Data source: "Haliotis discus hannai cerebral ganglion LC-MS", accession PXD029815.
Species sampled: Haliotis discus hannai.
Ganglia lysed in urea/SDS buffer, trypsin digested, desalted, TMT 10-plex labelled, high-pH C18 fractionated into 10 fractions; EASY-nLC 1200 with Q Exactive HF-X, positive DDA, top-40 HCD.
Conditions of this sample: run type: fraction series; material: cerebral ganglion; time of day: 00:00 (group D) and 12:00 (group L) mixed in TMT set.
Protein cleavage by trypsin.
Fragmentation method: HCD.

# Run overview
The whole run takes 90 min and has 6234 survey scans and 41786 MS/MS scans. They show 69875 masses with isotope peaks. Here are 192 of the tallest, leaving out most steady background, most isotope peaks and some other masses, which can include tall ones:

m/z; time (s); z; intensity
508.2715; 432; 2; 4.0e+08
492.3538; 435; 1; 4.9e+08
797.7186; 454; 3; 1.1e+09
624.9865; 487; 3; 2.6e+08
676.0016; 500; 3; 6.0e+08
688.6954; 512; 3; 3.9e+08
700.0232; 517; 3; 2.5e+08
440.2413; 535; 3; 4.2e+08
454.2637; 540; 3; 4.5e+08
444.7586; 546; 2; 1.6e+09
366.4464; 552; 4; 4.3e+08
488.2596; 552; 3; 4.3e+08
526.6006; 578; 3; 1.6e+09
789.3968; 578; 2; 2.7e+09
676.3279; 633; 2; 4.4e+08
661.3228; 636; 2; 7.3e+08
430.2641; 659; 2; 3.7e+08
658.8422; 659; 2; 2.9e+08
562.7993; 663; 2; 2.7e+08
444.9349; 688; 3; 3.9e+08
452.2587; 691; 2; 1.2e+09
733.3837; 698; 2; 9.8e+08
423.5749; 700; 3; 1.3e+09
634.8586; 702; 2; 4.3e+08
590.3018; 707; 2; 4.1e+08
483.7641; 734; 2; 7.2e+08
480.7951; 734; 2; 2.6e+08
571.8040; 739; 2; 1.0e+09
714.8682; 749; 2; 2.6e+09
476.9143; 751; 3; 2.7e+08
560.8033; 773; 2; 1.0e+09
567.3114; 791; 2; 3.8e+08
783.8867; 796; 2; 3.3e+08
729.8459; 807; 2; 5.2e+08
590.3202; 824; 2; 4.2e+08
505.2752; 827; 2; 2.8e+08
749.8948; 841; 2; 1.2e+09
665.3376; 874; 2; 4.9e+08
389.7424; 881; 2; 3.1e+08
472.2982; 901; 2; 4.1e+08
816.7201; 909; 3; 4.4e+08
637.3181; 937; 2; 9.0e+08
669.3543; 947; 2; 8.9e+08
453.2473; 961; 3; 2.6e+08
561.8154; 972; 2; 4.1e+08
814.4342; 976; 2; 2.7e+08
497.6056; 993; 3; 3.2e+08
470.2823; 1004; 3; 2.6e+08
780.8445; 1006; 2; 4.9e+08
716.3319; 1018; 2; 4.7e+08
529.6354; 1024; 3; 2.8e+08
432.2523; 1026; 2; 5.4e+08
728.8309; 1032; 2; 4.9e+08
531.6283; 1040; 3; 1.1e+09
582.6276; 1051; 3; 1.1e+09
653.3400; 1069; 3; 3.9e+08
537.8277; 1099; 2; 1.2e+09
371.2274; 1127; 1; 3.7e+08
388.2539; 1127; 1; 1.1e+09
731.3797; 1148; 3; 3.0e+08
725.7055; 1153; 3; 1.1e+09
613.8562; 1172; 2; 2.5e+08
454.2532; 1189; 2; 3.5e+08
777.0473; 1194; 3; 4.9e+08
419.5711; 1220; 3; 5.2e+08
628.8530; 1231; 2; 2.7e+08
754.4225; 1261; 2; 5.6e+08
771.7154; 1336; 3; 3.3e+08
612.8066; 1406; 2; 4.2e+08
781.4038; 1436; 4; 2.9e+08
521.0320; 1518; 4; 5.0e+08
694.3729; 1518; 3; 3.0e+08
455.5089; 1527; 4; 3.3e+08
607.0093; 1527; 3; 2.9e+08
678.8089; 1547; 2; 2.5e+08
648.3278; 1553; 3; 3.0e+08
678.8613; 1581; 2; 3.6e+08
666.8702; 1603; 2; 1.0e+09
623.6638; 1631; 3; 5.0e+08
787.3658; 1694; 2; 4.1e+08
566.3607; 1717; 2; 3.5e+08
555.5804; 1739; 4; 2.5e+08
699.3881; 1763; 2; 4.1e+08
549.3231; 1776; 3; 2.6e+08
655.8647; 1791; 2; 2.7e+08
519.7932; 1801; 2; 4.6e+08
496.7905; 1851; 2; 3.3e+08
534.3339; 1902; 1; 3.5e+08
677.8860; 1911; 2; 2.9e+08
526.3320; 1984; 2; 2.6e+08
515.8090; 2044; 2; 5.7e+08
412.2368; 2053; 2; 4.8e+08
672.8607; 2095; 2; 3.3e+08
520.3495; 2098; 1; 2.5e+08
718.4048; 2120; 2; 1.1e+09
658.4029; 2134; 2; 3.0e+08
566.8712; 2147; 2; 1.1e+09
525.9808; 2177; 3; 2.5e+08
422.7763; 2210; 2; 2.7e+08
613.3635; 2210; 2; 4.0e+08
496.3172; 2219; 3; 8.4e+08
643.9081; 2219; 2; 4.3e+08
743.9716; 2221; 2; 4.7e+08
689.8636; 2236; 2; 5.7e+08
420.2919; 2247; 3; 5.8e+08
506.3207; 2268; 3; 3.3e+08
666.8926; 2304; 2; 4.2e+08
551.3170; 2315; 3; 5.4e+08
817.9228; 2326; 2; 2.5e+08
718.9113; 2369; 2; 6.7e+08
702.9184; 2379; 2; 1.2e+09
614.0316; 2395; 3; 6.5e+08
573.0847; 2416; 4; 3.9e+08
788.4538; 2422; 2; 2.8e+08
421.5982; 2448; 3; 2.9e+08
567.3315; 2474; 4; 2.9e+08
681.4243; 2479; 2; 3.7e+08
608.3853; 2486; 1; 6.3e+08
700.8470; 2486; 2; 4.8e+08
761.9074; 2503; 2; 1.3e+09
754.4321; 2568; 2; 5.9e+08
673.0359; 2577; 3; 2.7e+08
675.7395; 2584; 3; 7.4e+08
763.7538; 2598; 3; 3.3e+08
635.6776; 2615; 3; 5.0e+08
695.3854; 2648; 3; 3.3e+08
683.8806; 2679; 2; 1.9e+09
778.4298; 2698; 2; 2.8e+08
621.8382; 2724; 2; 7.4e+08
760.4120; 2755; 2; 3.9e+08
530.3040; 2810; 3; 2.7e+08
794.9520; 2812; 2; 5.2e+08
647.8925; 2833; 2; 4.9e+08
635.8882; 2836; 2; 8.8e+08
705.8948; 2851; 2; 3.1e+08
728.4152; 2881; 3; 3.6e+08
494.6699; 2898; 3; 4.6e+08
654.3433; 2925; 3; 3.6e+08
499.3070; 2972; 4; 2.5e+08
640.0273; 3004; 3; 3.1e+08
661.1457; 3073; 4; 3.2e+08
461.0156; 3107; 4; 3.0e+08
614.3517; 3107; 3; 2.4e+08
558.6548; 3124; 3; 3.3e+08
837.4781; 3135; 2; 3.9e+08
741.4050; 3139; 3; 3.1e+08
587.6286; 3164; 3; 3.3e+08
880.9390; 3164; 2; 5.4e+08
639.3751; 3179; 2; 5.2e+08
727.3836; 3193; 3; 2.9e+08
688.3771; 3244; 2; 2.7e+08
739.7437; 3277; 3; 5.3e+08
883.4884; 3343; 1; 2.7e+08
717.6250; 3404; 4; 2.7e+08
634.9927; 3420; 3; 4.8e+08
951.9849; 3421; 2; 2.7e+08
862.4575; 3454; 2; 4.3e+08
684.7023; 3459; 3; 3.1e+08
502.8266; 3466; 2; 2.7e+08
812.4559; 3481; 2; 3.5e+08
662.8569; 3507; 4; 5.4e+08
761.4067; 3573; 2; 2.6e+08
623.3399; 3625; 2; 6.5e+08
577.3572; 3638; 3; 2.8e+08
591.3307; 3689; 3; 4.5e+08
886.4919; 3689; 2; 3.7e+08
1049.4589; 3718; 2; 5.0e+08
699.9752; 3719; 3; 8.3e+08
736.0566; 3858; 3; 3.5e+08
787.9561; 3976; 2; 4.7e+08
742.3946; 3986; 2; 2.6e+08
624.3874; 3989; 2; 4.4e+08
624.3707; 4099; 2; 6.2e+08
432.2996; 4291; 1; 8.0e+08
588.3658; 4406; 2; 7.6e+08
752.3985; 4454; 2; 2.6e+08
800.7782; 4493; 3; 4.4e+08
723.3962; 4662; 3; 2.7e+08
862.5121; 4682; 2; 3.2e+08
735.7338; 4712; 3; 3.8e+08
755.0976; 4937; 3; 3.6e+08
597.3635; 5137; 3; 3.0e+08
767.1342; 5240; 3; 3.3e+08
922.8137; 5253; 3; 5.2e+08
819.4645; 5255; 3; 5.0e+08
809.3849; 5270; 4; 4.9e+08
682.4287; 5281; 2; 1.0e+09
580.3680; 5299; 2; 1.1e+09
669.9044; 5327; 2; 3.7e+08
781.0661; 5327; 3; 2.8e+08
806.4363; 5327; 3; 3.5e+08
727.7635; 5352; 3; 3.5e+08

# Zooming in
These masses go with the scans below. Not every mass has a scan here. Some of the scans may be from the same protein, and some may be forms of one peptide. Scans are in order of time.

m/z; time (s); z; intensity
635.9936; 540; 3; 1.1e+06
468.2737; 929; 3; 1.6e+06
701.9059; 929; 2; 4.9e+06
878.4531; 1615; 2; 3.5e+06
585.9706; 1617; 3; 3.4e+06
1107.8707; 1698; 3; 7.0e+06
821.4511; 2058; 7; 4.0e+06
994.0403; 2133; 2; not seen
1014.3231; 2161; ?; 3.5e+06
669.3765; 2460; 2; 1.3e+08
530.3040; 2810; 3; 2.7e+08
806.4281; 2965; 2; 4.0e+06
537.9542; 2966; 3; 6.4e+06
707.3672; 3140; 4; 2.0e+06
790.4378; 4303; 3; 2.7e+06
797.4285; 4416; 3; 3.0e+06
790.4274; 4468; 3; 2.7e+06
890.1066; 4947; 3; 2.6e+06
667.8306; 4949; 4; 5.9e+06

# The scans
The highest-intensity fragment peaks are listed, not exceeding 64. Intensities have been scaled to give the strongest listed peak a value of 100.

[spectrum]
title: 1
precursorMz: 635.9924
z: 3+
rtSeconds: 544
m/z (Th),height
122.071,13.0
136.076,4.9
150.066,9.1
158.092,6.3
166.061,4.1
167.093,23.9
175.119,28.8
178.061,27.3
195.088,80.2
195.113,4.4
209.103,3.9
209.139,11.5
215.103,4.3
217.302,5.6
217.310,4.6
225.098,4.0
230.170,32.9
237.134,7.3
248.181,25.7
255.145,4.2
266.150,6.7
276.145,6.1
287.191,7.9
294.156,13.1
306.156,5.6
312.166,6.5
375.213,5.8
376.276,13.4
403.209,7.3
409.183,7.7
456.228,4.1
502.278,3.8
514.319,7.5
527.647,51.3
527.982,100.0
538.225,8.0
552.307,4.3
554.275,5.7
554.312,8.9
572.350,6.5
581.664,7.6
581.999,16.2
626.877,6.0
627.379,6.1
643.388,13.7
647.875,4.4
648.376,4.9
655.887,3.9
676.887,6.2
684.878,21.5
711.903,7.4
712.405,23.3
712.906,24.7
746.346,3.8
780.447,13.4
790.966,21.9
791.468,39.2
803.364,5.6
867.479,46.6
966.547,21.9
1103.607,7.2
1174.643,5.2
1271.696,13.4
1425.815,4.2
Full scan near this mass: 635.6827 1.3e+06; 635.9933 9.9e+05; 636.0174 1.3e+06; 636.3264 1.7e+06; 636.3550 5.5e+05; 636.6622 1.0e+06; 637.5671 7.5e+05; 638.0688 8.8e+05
Assignment: GHVDEPPAHVSHANLAVR
Conf.: secure
What each peak is: y1-NH3 = 158.09; a2 = 167.09; y1 = 175.12; b2 = 195.09; int PPA = 266.15; b3-H2O = 276.15; b3 = 294.16; int PAH = 306.16; int PPAH = 403.21; b4 = 409.18; int PPAHV = 502.28; b5 = 538.23; y10^2 = 552.31; y5 = 572.35; y6 = 643.39; y13^2 = 684.88; y7 = 780.45; b8 = 803.36; y8 = 867.48; y9 = 966.55; y10 = 1103.61; y11 = 1174.64; y12 = 1271.70

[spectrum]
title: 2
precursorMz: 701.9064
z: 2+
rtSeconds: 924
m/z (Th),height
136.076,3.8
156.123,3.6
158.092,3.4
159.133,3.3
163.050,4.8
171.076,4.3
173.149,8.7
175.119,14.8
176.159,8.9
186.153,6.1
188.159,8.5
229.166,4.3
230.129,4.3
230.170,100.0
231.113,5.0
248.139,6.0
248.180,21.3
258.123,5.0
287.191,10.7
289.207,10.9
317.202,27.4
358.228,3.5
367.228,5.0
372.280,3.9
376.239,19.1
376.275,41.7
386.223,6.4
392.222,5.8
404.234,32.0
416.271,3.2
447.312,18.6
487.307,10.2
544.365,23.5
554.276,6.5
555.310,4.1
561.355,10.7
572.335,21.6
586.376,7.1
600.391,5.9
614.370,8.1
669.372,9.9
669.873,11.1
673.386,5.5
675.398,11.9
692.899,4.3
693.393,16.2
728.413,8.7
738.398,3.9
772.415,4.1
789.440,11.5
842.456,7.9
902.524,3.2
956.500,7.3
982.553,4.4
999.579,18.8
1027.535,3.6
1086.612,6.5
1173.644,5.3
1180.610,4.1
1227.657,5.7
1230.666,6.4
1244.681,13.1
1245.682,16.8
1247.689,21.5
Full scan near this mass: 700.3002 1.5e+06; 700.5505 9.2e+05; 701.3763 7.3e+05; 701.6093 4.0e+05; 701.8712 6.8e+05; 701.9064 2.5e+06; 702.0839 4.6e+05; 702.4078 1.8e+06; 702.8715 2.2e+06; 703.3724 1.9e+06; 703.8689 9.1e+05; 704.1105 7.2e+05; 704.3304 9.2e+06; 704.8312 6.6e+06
Assignment: [+229.1629]-SSPLNNNAK[+229.1629]
Conf.: secure
What each peak is: intact tag = 230.17; a1 = 289.21; b1 = 317.20; a2 = 376.24; y1 = 376.28; b2-H2O = 386.22; b2 = 404.23; y2 = 447.31; y3 = 561.36; a4 = 586.38; b4 = 614.37; y4 = 675.40; p-H2O^2 = 692.90; p-NH3^2 = 693.39; b5 = 728.41; y5-NH3 = 772.42; y5 = 789.44; b6 = 842.46; y6 = 902.52; b7 = 956.50; y7-NH3 = 982.55; y7 = 999.58; b8 = 1027.54; y8 = 1086.61

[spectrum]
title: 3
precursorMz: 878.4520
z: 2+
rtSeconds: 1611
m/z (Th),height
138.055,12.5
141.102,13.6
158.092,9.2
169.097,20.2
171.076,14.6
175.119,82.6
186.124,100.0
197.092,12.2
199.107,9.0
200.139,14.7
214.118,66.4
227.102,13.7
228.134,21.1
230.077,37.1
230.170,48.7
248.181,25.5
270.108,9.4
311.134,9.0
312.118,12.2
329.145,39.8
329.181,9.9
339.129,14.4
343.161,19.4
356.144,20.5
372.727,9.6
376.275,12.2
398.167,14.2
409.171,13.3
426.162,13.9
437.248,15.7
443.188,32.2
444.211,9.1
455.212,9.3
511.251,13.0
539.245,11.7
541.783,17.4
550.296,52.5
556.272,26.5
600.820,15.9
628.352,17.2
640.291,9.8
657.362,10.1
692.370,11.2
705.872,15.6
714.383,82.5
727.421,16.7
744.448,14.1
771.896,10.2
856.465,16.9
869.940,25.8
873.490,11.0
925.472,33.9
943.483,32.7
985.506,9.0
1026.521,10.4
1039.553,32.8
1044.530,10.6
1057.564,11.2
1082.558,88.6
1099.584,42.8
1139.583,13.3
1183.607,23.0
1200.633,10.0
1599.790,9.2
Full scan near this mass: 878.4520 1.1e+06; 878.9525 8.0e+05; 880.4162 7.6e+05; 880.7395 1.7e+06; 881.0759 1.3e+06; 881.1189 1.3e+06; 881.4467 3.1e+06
Assignment: NVDNLTPEEVNSLRR
Conf.: secure
What each peak is: y1-NH3 = 158.09; y1 = 175.12; a2 = 186.12; b2-NH3 = 197.09; int TP = 199.11; int NL-CO = 200.14; b2 = 214.12; int PE = 227.10; int NL = 228.13; int DN = 230.08; b3-H2O = 311.13; b3-NH3 = 312.12; b3 = 329.15; int NLT = 329.18; int DNL = 343.16; int PEE = 356.14; b4-NH3 = 426.16; y7^2 = 437.25; b4 = 443.19; int DNLT = 444.21; int PEEV = 455.21; b5-NH3 = 539.25; y9-NH3^2 = 541.78; y9^2 = 550.30; b5 = 556.27; y10^2 = 600.82; y5-NH3 = 628.35; b6-NH3 = 640.29; y11^2 = 657.36; y12-NH3^2 = 705.87; y12^2 = 714.38; y6-NH3 = 727.42; y6 = 744.45; y13^2 = 771.90; y7-NH3 = 856.47; p-NH3^2 = 869.94; y7 = 873.49; y8-NH3 = 985.51; y9-NH3 = 1082.56; y9 = 1099.58; y10-NH3 = 1183.61; y10 = 1200.63

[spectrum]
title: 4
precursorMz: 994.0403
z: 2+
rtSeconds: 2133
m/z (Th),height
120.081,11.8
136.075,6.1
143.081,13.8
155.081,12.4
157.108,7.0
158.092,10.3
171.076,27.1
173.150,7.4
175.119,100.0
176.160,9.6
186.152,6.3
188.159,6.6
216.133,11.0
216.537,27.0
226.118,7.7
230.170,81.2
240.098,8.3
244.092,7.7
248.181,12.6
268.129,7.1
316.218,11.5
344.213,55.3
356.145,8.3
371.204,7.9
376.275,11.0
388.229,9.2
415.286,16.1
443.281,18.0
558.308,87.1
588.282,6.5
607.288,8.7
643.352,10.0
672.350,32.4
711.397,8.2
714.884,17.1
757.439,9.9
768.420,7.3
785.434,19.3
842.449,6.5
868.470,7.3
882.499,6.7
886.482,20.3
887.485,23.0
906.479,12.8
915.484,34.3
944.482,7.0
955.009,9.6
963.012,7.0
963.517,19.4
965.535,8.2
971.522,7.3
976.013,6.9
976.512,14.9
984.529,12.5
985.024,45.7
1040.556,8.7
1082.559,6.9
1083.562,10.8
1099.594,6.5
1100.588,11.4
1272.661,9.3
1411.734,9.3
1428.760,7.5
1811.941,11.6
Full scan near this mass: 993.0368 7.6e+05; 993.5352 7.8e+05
Assignment: [+229.1629]-NVDNLTPEEVNSLRR with an M+2 precursor
Conf.: secure
What each peak is: y1-H2O = 157.11; y1-NH3 = 158.09; y1 = 175.12; intact tag = 230.17; a1 = 316.22; b1 = 344.21; int PEE = 356.15; a2 = 415.29; b2 = 443.28; b3 = 558.31; b4 = 672.35; a5 = 757.44; b5 = 785.43; b6-H2O = 868.47; b6 = 886.48; b6 M+1 = 887.49; p-NH3^2 = 984.53; p-NH3^2 M+1 = 985.02; y9-NH3 = 1082.56; y9-NH3 M+1 = 1083.56; y9 = 1099.59; y9 M+1 = 1100.59

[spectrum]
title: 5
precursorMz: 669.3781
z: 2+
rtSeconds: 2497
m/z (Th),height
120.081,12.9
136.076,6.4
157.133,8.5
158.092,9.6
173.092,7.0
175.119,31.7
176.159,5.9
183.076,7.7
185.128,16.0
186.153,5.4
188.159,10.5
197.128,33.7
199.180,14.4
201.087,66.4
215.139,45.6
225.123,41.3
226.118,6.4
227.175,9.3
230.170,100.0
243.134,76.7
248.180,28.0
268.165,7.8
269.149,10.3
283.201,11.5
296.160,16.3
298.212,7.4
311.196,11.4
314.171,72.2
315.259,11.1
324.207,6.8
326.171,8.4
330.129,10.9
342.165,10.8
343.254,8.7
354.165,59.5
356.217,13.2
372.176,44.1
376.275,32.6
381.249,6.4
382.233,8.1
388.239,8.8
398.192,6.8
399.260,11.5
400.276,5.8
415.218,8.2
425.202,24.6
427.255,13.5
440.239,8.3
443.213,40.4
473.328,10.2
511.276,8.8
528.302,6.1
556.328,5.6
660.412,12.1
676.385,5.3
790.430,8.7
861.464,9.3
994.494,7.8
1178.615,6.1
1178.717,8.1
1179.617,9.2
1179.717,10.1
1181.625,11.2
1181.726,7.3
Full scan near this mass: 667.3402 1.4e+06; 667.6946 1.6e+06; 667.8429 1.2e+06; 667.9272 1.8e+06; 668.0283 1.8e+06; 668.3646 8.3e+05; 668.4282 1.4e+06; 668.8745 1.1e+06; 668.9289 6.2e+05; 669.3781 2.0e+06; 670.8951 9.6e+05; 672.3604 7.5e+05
Assignment: [+229.1629]-IGFENAVTTR with an M+1 precursor
Conf.: favoured
What each peak is: imm. F = 120.08; y1-NH3 = 158.09; y1 = 175.12; intact tag = 230.17; a1 = 315.26; b1 = 343.25; b2 = 400.28; b4 = 676.39; b5 = 790.43; b6 = 861.46; y9 = 994.49

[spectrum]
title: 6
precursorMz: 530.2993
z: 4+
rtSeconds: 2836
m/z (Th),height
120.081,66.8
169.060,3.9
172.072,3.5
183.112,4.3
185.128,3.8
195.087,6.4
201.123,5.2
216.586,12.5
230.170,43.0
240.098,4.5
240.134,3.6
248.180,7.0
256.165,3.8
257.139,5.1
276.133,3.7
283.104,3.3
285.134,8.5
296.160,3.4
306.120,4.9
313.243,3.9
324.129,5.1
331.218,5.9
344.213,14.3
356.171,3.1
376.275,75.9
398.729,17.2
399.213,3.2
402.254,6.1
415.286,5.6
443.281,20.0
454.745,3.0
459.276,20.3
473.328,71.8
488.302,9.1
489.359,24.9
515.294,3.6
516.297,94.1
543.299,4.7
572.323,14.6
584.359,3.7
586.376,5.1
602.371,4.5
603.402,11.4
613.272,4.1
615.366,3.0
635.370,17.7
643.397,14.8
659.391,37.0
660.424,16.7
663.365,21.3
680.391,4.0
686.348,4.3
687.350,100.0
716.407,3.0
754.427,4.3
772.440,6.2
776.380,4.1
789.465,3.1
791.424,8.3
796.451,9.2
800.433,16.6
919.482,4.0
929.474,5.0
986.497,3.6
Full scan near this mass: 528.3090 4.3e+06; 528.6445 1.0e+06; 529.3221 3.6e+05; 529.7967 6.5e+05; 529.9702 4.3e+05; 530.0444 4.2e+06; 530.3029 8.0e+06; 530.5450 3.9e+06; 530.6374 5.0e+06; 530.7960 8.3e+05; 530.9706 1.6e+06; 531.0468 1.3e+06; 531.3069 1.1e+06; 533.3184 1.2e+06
Assignment: [+229.1629]-TAGGFQQIAAFHGEPK[+229.1629] with an M+1 precursor
Conf.: probable
What each peak is: imm. F = 120.08; int IA = 185.13; int HG = 195.09; intact tag = 230.17; int IAA = 256.17; int FH-CO = 257.14; int FQ = 276.13; int FH = 285.13; int HGE-H2O = 306.12; int HGE = 324.13; b1 = 331.22; int AFH = 356.17; y1 = 376.28; y5^2 = 398.73; b2 = 402.25; b3 = 459.28; y2 = 473.33; a4 = 488.30; b4 = 516.30; y8^2 = 543.30; y3-H2O = 584.36; y3 = 602.37; a5 = 635.37; y4 = 659.39; b5 = 663.37; b6 = 791.42; y5 = 796.45; b7 = 919.48

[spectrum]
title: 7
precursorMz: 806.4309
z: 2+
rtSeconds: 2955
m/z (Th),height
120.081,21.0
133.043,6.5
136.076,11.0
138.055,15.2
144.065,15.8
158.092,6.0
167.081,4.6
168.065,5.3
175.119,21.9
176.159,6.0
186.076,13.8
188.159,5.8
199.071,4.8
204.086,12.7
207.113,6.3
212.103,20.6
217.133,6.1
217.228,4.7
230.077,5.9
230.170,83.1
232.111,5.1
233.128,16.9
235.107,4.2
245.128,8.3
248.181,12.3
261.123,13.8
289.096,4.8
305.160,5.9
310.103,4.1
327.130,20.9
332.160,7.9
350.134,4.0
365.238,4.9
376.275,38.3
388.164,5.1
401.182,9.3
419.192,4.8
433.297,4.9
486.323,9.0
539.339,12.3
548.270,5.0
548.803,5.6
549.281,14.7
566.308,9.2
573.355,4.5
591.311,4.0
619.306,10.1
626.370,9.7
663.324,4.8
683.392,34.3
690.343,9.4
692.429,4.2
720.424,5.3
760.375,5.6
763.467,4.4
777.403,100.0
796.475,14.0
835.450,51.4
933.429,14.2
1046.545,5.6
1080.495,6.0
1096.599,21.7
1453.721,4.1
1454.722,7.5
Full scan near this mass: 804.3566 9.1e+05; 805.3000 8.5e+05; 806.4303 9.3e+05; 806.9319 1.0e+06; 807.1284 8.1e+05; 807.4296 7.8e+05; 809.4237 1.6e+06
Assignment: K[+229.1629]QSFDPNPFFR
Conf.: uncertain
Also possible: [+229.1629]-KQSFDPNPFFR (outside chance)
The peaks do not settle the modification site.
What each peak is (first sequence): imm. F = 120.08; y1-NH3 = 158.09; y1 = 175.12; intact tag = 230.17; y2-NH3 = 305.16; int DPN = 327.13; int SFD = 350.13; b2 = 486.32; y4-NH3 = 549.28; y4 = 566.31; b3 = 573.36; y5-NH3 = 663.32; a4 = 692.43; b4 = 720.42; y6-NH3 = 760.38; y6 = 777.40; b5 = 835.45; b7 = 1046.55

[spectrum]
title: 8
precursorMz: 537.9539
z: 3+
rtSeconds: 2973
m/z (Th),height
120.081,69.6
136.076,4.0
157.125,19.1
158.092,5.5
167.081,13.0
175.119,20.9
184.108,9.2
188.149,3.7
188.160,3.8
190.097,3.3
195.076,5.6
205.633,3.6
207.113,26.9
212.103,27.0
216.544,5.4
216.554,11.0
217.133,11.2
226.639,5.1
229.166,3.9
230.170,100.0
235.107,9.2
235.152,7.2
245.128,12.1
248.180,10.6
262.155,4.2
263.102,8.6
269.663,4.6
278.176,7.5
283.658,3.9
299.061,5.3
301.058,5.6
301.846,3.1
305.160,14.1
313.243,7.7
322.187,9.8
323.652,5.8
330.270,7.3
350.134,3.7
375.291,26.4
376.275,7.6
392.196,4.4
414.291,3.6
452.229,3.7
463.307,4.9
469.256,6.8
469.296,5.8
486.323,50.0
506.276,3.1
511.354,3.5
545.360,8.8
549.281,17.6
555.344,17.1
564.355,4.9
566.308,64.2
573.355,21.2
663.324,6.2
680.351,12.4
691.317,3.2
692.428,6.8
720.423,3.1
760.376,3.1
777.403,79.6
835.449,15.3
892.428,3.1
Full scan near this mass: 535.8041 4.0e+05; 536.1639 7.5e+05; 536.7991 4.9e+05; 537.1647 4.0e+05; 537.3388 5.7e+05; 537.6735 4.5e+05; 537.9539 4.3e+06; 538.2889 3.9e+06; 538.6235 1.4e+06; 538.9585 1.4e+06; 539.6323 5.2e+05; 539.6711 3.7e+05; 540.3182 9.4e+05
Assignment: K[+229.1629]QSFDPNPFFR
Conf.: secure
What each peak is: imm. F = 120.08; y1-NH3 = 158.09; y1 = 175.12; int PN-CO = 184.11; int SF-CO = 207.11; int PN = 212.10; int PF-CO = 217.13; intact tag = 230.17; int SF = 235.11; b2-NH3^2 = 235.15; int PF = 245.13; int FD = 263.10; b3-H2O^2 = 278.18; y4^2 = 283.66; y2-NH3 = 305.16; y2 = 322.19; a1 = 330.27; int SFD = 350.13; int PFF = 392.20; y3-NH3 = 452.23; y3 = 469.26; b2-NH3 = 469.30; b2 = 486.32; a3 = 545.36; y4-NH3 = 549.28; b3-H2O = 555.34; y4 = 566.31; b3 = 573.36; y5-NH3 = 663.32; y5 = 680.35; a4 = 692.43; b4 = 720.42; y6-NH3 = 760.38; y6 = 777.40; b5 = 835.45; y7 = 892.43

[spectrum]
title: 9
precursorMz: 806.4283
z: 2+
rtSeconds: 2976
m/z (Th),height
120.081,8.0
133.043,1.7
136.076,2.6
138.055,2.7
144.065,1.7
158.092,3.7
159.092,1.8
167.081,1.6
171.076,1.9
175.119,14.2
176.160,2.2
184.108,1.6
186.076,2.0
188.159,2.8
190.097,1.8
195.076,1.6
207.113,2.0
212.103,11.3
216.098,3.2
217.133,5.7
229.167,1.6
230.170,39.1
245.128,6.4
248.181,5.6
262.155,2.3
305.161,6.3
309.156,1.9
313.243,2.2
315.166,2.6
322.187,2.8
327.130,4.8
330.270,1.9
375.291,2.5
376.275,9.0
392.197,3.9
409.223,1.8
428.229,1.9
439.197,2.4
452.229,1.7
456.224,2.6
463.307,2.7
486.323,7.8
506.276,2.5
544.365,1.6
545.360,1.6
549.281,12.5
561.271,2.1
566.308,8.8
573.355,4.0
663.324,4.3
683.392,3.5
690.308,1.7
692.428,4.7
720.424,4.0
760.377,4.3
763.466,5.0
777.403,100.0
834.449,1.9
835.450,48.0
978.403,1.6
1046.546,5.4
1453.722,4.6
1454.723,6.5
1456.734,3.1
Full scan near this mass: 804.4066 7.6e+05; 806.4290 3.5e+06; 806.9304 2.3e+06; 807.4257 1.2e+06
Same neutral mass as scan 8, at another charge and at about the same time. A modification may sit on another residue here, which would move the fragments between the two sites. Recurring here: scan 8's b2, b3, b4, b5, y1, y2, y4 and y6.
Assignment: [+229.1629]-KQSFDPNPFFR
Conf.: favoured
Also possible: K[+229.1629]QSFDPNPFFR (outside chance)
The peaks do not settle the modification site.
What each peak is (first sequence): imm. F = 120.08; y1-NH3 = 158.09; y1 = 175.12; int PN-CO = 184.11; int PN = 212.10; int QS = 216.10; int PF-CO = 217.13; intact tag = 230.17; int PF = 245.13; y2-NH3 = 305.16; int PNP = 309.16; y2 = 322.19; int DPN = 327.13; a1 = 330.27; int PFF = 392.20; b5-H2O^2 = 409.22; y3-NH3 = 452.23; int PNPF = 456.22; b2 = 486.32; a3 = 545.36; y4-NH3 = 549.28; y4 = 566.31; b3 = 573.36; y5-NH3 = 663.32; a4 = 692.43; b4 = 720.42; y6-NH3 = 760.38; y6 = 777.40; b5 = 835.45; b7 = 1046.55

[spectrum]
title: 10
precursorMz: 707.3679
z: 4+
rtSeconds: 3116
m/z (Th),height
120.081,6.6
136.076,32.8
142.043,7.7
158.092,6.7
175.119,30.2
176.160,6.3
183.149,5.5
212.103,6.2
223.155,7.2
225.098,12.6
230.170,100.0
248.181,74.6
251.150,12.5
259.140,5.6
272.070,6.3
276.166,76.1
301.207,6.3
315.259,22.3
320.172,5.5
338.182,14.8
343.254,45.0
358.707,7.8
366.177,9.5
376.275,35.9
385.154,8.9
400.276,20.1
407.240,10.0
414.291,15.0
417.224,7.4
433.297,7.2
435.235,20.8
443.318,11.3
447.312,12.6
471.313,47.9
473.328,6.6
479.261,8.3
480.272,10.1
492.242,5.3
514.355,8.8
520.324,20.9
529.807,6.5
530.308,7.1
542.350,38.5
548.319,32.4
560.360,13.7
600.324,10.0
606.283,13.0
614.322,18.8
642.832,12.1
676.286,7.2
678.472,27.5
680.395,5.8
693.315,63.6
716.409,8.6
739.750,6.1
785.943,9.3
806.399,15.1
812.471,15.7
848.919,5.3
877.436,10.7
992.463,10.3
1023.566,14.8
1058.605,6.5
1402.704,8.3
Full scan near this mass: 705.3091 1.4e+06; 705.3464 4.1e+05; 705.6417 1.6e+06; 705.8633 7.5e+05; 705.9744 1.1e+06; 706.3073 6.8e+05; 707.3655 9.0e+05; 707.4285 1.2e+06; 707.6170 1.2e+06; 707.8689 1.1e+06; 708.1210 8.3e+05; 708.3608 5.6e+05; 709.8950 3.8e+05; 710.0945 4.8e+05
Assignment: [+229.1629]-PLSHLPALVSDPNYTDAISNTDTR
Conf.: probable
What each peak is: imm. Y = 136.08; y1-NH3 = 158.09; y1 = 175.12; intact tag = 230.17; y2-NH3 = 259.14; y2 = 276.17; int LSH-H2O = 320.17; int LSH = 338.18; int SHLP = 435.24; y4 = 492.24; y5 = 606.28; y6-NH3 = 676.29; b11^2 = 680.40; y6 = 693.32; b13^2 = 785.94; y7 = 806.40; y8 = 877.44; y9 = 992.46

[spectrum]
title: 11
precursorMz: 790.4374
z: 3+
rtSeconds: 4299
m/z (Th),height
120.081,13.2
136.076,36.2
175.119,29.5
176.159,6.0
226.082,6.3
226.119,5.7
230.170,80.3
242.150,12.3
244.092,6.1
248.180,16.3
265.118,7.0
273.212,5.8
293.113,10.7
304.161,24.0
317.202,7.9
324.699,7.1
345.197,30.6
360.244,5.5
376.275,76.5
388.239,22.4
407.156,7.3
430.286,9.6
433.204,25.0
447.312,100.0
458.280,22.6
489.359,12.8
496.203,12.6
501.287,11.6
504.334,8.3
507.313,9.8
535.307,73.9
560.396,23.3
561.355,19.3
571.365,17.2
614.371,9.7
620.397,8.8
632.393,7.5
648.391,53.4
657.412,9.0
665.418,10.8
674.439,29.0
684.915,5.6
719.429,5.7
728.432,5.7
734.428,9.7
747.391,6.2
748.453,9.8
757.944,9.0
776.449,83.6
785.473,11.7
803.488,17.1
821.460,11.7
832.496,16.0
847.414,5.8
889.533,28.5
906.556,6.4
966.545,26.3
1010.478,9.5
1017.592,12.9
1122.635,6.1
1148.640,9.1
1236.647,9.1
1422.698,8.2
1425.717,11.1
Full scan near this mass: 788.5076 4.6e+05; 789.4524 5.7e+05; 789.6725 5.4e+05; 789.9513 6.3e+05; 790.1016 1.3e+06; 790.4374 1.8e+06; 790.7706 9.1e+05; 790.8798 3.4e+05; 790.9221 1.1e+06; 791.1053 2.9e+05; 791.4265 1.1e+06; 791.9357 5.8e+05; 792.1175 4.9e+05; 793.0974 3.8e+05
Assignment: [+229.1629]-SAFLQLQNDGVYENIAK[+229.1629] with an M+1 precursor
Conf.: secure
What each peak is: imm. F = 120.08; imm. Y = 136.08; int EN-H2O = 226.08; intact tag = 230.17; int LQ = 242.15; int EN = 244.09; int YE-CO = 265.12; int YE = 293.11; b1 = 317.20; a2 = 360.24; y1 = 376.28; b2 = 388.24; int YEN = 407.16; y2-NH3 = 430.29; y2 = 447.31; a3 = 507.31; b3 = 535.31; y3 = 560.40; a4 = 620.40; b4 = 648.39; y4-NH3 = 657.41; y4 = 674.44; a5 = 748.45; b5 = 776.45; y5-H2O = 785.47; y5 = 803.49; b6 = 889.53; y6 = 966.55; b7 = 1017.59; y8 = 1122.64

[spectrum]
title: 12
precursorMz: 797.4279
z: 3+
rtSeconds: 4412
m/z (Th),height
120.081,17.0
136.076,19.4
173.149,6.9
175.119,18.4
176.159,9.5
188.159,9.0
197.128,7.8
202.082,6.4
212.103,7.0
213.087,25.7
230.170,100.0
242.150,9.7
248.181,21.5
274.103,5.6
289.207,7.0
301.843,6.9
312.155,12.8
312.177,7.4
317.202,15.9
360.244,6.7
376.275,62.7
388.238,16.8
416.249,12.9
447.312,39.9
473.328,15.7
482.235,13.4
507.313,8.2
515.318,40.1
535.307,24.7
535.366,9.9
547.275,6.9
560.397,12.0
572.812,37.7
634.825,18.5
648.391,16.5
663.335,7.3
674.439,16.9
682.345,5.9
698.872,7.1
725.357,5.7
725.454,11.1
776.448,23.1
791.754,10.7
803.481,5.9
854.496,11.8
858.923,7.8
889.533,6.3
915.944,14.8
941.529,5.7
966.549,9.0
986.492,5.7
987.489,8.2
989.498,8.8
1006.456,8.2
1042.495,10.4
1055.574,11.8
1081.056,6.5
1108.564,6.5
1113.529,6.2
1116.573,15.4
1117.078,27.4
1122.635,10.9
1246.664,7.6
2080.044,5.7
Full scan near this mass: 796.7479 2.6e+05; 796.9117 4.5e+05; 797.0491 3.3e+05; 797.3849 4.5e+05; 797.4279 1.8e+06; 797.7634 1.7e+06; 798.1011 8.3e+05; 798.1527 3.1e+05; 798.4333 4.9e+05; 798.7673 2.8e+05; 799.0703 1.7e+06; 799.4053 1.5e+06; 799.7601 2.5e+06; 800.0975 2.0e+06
Assignment: [+229.1629]-SAFLQLQNDGVYENIAK[+229.1629], carrying a sodium ion in place of a proton (+21.982 Da) at an undetermined site
Conf.: probable
What each peak is: imm. F = 120.08; imm. Y = 136.08; intact tag = 230.17; a1 = 289.21; b1 = 317.20; a2 = 360.24; y1 = 376.28; b2 = 388.24; y2 = 447.31; a3 = 507.31; b3 = 535.31; y3 = 560.40; b4 = 648.39; y4 = 674.44; b5 = 776.45; p-NH3^3 = 791.75; y5 = 803.48; b6 = 889.53; y6 = 966.55; y8 = 1122.64

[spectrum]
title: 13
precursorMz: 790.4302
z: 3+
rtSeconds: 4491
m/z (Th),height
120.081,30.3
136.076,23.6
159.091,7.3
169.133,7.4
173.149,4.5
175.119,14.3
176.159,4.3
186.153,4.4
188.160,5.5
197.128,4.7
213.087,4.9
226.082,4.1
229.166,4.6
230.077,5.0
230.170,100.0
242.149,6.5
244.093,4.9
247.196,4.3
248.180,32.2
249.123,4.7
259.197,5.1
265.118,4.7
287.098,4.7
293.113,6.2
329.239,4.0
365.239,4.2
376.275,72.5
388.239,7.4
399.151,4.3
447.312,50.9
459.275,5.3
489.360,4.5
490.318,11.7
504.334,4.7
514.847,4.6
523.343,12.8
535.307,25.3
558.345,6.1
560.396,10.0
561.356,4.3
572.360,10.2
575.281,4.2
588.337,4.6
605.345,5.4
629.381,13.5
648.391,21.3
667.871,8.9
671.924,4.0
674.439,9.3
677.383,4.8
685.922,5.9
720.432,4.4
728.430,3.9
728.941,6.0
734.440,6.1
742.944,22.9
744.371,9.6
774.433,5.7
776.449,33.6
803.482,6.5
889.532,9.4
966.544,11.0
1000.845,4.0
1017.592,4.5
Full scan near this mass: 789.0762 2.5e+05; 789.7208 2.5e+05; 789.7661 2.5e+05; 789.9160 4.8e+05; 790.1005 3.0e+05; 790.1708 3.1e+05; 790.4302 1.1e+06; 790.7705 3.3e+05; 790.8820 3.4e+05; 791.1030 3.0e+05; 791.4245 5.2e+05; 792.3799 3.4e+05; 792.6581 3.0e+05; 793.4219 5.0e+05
Relative to scan 12, the neutral mass is about 20.99 Da lighter. Shared peaks include that scan's b5, b6, y1, y2, y3, y4, y5 and y6.
Assignment: [+229.1629]-SAFLQLQN[+0.9840]DGVYENIAK[+229.1629]
Conf.: probable
What each peak is: imm. F = 120.08; imm. Y = 136.08; intact tag = 230.17; int LQ = 242.15; int QN[+0.9840] = 244.09; int YE-CO = 265.12; int YE = 293.11; y1 = 376.28; b2 = 388.24; y2 = 447.31; b3 = 535.31; y3 = 560.40; b4 = 648.39; y4 = 674.44; b5 = 776.45; y5 = 803.48; b6 = 889.53; y6 = 966.54; b7 = 1017.59

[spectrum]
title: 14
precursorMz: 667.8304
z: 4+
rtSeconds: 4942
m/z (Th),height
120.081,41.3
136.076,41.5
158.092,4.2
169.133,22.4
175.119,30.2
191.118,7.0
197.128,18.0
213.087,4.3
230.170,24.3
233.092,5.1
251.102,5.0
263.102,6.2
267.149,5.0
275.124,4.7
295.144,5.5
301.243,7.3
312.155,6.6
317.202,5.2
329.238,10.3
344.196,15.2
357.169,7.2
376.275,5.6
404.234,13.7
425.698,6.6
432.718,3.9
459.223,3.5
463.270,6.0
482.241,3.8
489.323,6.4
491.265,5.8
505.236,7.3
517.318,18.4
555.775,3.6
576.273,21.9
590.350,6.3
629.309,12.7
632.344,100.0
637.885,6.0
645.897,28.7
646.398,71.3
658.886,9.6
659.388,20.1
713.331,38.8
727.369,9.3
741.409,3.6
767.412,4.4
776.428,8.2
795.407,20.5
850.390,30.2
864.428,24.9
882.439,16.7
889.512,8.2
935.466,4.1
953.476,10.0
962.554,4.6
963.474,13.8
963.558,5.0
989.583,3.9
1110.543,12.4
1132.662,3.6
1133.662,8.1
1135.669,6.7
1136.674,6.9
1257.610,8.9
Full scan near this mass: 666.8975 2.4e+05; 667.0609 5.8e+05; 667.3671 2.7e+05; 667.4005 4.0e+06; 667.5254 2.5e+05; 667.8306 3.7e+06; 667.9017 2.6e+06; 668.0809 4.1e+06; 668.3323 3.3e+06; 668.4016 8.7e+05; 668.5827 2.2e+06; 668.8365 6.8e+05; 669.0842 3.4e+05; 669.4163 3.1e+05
Assignment: [+229.1629]-SSLDYSAFDPVFFLHHANTDR
Conf.: secure
What each peak is: imm. F = 120.08; imm. Y = 136.08; y1-NH3 = 158.09; int PV-CO = 169.13; y1 = 175.12; int PV = 197.13; int DP = 213.09; intact tag = 230.17; int YS-H2O = 233.09; int YS = 251.10; int FD = 263.10; int FF-CO = 267.15; int HH = 275.12; int FF = 295.14; int DPV = 312.16; b1 = 317.20; int PVF = 344.20; y6^2 = 357.17; b2 = 404.23; y7^2 = 425.70; int FDPV = 459.22; y8^2 = 482.24; a3 = 489.32; int PVFF = 491.27; y4 = 505.24; b3 = 517.32; y9^2 = 555.78; y5 = 576.27; y10^2 = 629.31; b4 = 632.34; y6 = 713.33; y12^2 = 727.37; int PVFFLH = 741.41; a5 = 767.41; b5 = 795.41; y7 = 850.39; b6-H2O = 864.43; b6 = 882.44; b7-H2O = 935.47; b7 = 953.48; y8 = 963.47; y9 = 1110.54; y10 = 1257.61

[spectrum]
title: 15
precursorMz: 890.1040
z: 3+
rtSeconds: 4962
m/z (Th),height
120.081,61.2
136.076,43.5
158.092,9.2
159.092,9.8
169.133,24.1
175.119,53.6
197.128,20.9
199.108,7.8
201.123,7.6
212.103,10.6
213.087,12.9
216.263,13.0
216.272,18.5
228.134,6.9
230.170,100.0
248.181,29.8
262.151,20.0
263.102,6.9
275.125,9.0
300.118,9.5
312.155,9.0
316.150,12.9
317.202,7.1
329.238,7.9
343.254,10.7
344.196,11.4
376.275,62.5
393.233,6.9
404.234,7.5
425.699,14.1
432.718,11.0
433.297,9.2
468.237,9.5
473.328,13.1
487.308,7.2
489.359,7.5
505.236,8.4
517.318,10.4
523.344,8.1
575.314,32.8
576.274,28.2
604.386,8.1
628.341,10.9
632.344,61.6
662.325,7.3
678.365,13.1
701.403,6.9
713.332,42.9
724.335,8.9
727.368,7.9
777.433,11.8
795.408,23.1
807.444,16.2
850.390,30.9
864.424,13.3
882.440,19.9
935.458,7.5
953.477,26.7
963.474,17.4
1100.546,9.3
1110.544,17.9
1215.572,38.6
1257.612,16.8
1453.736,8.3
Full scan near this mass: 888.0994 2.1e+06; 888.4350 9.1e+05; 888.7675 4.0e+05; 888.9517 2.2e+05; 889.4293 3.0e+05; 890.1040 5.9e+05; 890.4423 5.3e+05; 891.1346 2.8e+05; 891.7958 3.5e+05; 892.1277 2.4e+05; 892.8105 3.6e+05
Same neutral mass as scan 14, at another charge and at about the same time. Recurring here: that scan's y5, y6, y7, y7^2, y8, y9, y10 and y12^2.
Assignment: [+229.1629]-SSLDYSAFDPVFFLHHANTDR
Conf.: secure
What each peak is: imm. F = 120.08; imm. Y = 136.08; y1-NH3 = 158.09; int PV-CO = 169.13; y1 = 175.12; int PV = 197.13; int SL = 201.12; int DP = 213.09; intact tag = 230.17; int FD = 263.10; int HH = 275.13; int DPV = 312.16; int SLD = 316.15; b1 = 317.20; int PVF = 344.20; b2 = 404.23; y7^2 = 425.70; y4 = 505.24; b3 = 517.32; y5 = 576.27; b4 = 632.34; y6 = 713.33; y12^2 = 727.37; b5 = 795.41; y7 = 850.39; b6-H2O = 864.42; b6 = 882.44; b7-H2O = 935.46; b7 = 953.48; y8 = 963.47; b8 = 1100.55; y9 = 1110.54; b9 = 1215.57; y10 = 1257.61; y12 = 1453.74

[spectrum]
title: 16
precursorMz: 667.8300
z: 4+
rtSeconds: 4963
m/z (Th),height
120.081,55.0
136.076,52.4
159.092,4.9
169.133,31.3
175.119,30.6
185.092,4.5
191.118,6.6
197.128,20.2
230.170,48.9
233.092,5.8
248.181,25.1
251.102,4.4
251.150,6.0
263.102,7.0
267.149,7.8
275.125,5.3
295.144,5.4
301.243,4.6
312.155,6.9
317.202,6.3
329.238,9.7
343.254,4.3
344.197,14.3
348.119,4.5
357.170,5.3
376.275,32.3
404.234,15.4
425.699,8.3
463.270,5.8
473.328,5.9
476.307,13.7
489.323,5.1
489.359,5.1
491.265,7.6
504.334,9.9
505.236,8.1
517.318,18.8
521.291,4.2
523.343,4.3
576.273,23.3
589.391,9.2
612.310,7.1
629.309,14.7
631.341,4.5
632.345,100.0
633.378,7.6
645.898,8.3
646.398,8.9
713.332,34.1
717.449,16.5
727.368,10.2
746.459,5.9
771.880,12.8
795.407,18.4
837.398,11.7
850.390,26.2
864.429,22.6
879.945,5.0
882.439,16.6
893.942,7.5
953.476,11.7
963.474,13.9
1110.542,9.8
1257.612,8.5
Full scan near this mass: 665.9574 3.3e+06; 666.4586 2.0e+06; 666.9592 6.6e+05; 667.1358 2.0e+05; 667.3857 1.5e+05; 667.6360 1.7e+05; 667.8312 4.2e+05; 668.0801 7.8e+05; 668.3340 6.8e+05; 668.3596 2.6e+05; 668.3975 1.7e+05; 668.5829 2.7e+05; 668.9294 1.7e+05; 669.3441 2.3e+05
Same neutral mass as scan 15, at another charge and at about the same time. Shared peaks include that scan's y5, y6, y7, y7^2, y8, y9, y10 and y12^2.
Assignment: [+229.1629]-SSLDYSAFDPVFFLHHANTDR
Conf.: secure
What each peak is: imm. F = 120.08; imm. Y = 136.08; int PV-CO = 169.13; y1 = 175.12; int PV = 197.13; intact tag = 230.17; int YS-H2O = 233.09; int YS = 251.10; int LH = 251.15; int FD = 263.10; int FF-CO = 267.15; int HH = 275.13; int FF = 295.14; int DPV = 312.16; b1 = 317.20; int PVF = 344.20; y6^2 = 357.17; b2 = 404.23; y7^2 = 425.70; a3 = 489.32; int PVFF = 491.27; y4 = 505.24; b3 = 517.32; y5 = 576.27; y10^2 = 629.31; b4 = 632.35; y6 = 713.33; y12^2 = 727.37; b5 = 795.41; y7 = 850.39; b6-H2O = 864.43; b6 = 882.44; y15^2 = 893.94; b7 = 953.48; y8 = 963.47; y9 = 1110.54; y10 = 1257.61

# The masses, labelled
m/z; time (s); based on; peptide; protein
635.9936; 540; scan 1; GHVDEPPAHVSHANLAVR; Hemocyanin type 2 (A0A7R6MNQ8)
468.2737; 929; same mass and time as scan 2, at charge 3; [+229.1629]-SSPLNNNAK[+229.1629]; Hemocyanin type 2 (A0A7R6MNQ8)
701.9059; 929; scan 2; [+229.1629]-SSPLNNNAK[+229.1629]; Hemocyanin type 2 (A0A7R6MNQ8)
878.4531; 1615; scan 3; NVDNLTPEEVNSLRR; Hemocyanin type 2 (A0A7R6MNQ8)
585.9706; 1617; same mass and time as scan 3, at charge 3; NVDNLTPEEVNSLRR; Hemocyanin type 2 (A0A7R6MNQ8)
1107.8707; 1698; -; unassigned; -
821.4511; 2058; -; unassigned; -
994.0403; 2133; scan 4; [+229.1629]-NVDNLTPEEVNSLRR with an M+2 precursor; Hemocyanin type 2 (A0A7R6MNQ8)
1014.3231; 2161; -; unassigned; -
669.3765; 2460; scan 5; [+229.1629]-IGFENAVTTR with an M+1 precursor (uncertain); Hemocyanin type 2 (A0A7R6MNQ8), if the peptide is right
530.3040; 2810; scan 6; [+229.1629]-TAGGFQQIAAFHGEPK[+229.1629] with an M+1 precursor; Hemocyanin type 2 (A0A7R6MNQ8)
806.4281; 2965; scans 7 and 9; [+229.1629]-KQSFDPNPFFR (site uncertain); Hemocyanin type 2 (A0A7R6MNQ8)
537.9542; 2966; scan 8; K[+229.1629]QSFDPNPFFR; Hemocyanin type 2 (A0A7R6MNQ8)
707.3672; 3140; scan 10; [+229.1629]-PLSHLPALVSDPNYTDAISNTDTR; Hemocyanin type 2 (A0A7R6MNQ8)
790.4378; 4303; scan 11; [+229.1629]-SAFLQLQNDGVYENIAK[+229.1629] with an M+1 precursor; Hemocyanin type 2 (A0A7R6MNQ8)
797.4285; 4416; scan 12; [+229.1629]-SAFLQLQNDGVYENIAK[+229.1629] + a sodium ion in place of a proton (+21.982 Da) (site open); Hemocyanin type 2 (A0A7R6MNQ8)
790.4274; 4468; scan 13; [+229.1629]-SAFLQLQN[+0.9840]DGVYENIAK[+229.1629]; Hemocyanin type 2 (A0A7R6MNQ8)
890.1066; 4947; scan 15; [+229.1629]-SSLDYSAFDPVFFLHHANTDR; Hemocyanin type 2 (A0A7R6MNQ8)
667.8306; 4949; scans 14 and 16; [+229.1629]-SSLDYSAFDPVFFLHHANTDR; Hemocyanin type 2 (A0A7R6MNQ8)

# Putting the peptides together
- Scans 1, 2, 3, 4, 6, 8, 9, 10, 11, 12, 13, 14, 15 and 16: 8 peptides of Hemocyanin type 2 (A0A7R6MNQ8, Haliotis discus). These scans cover residues 387-404, 651-659, 818-832, 842-857, 910-933, 1253-1269, 1344-1354 and 1418-1438 of its 3426 residues. Scans 5 and 7 may belong here too.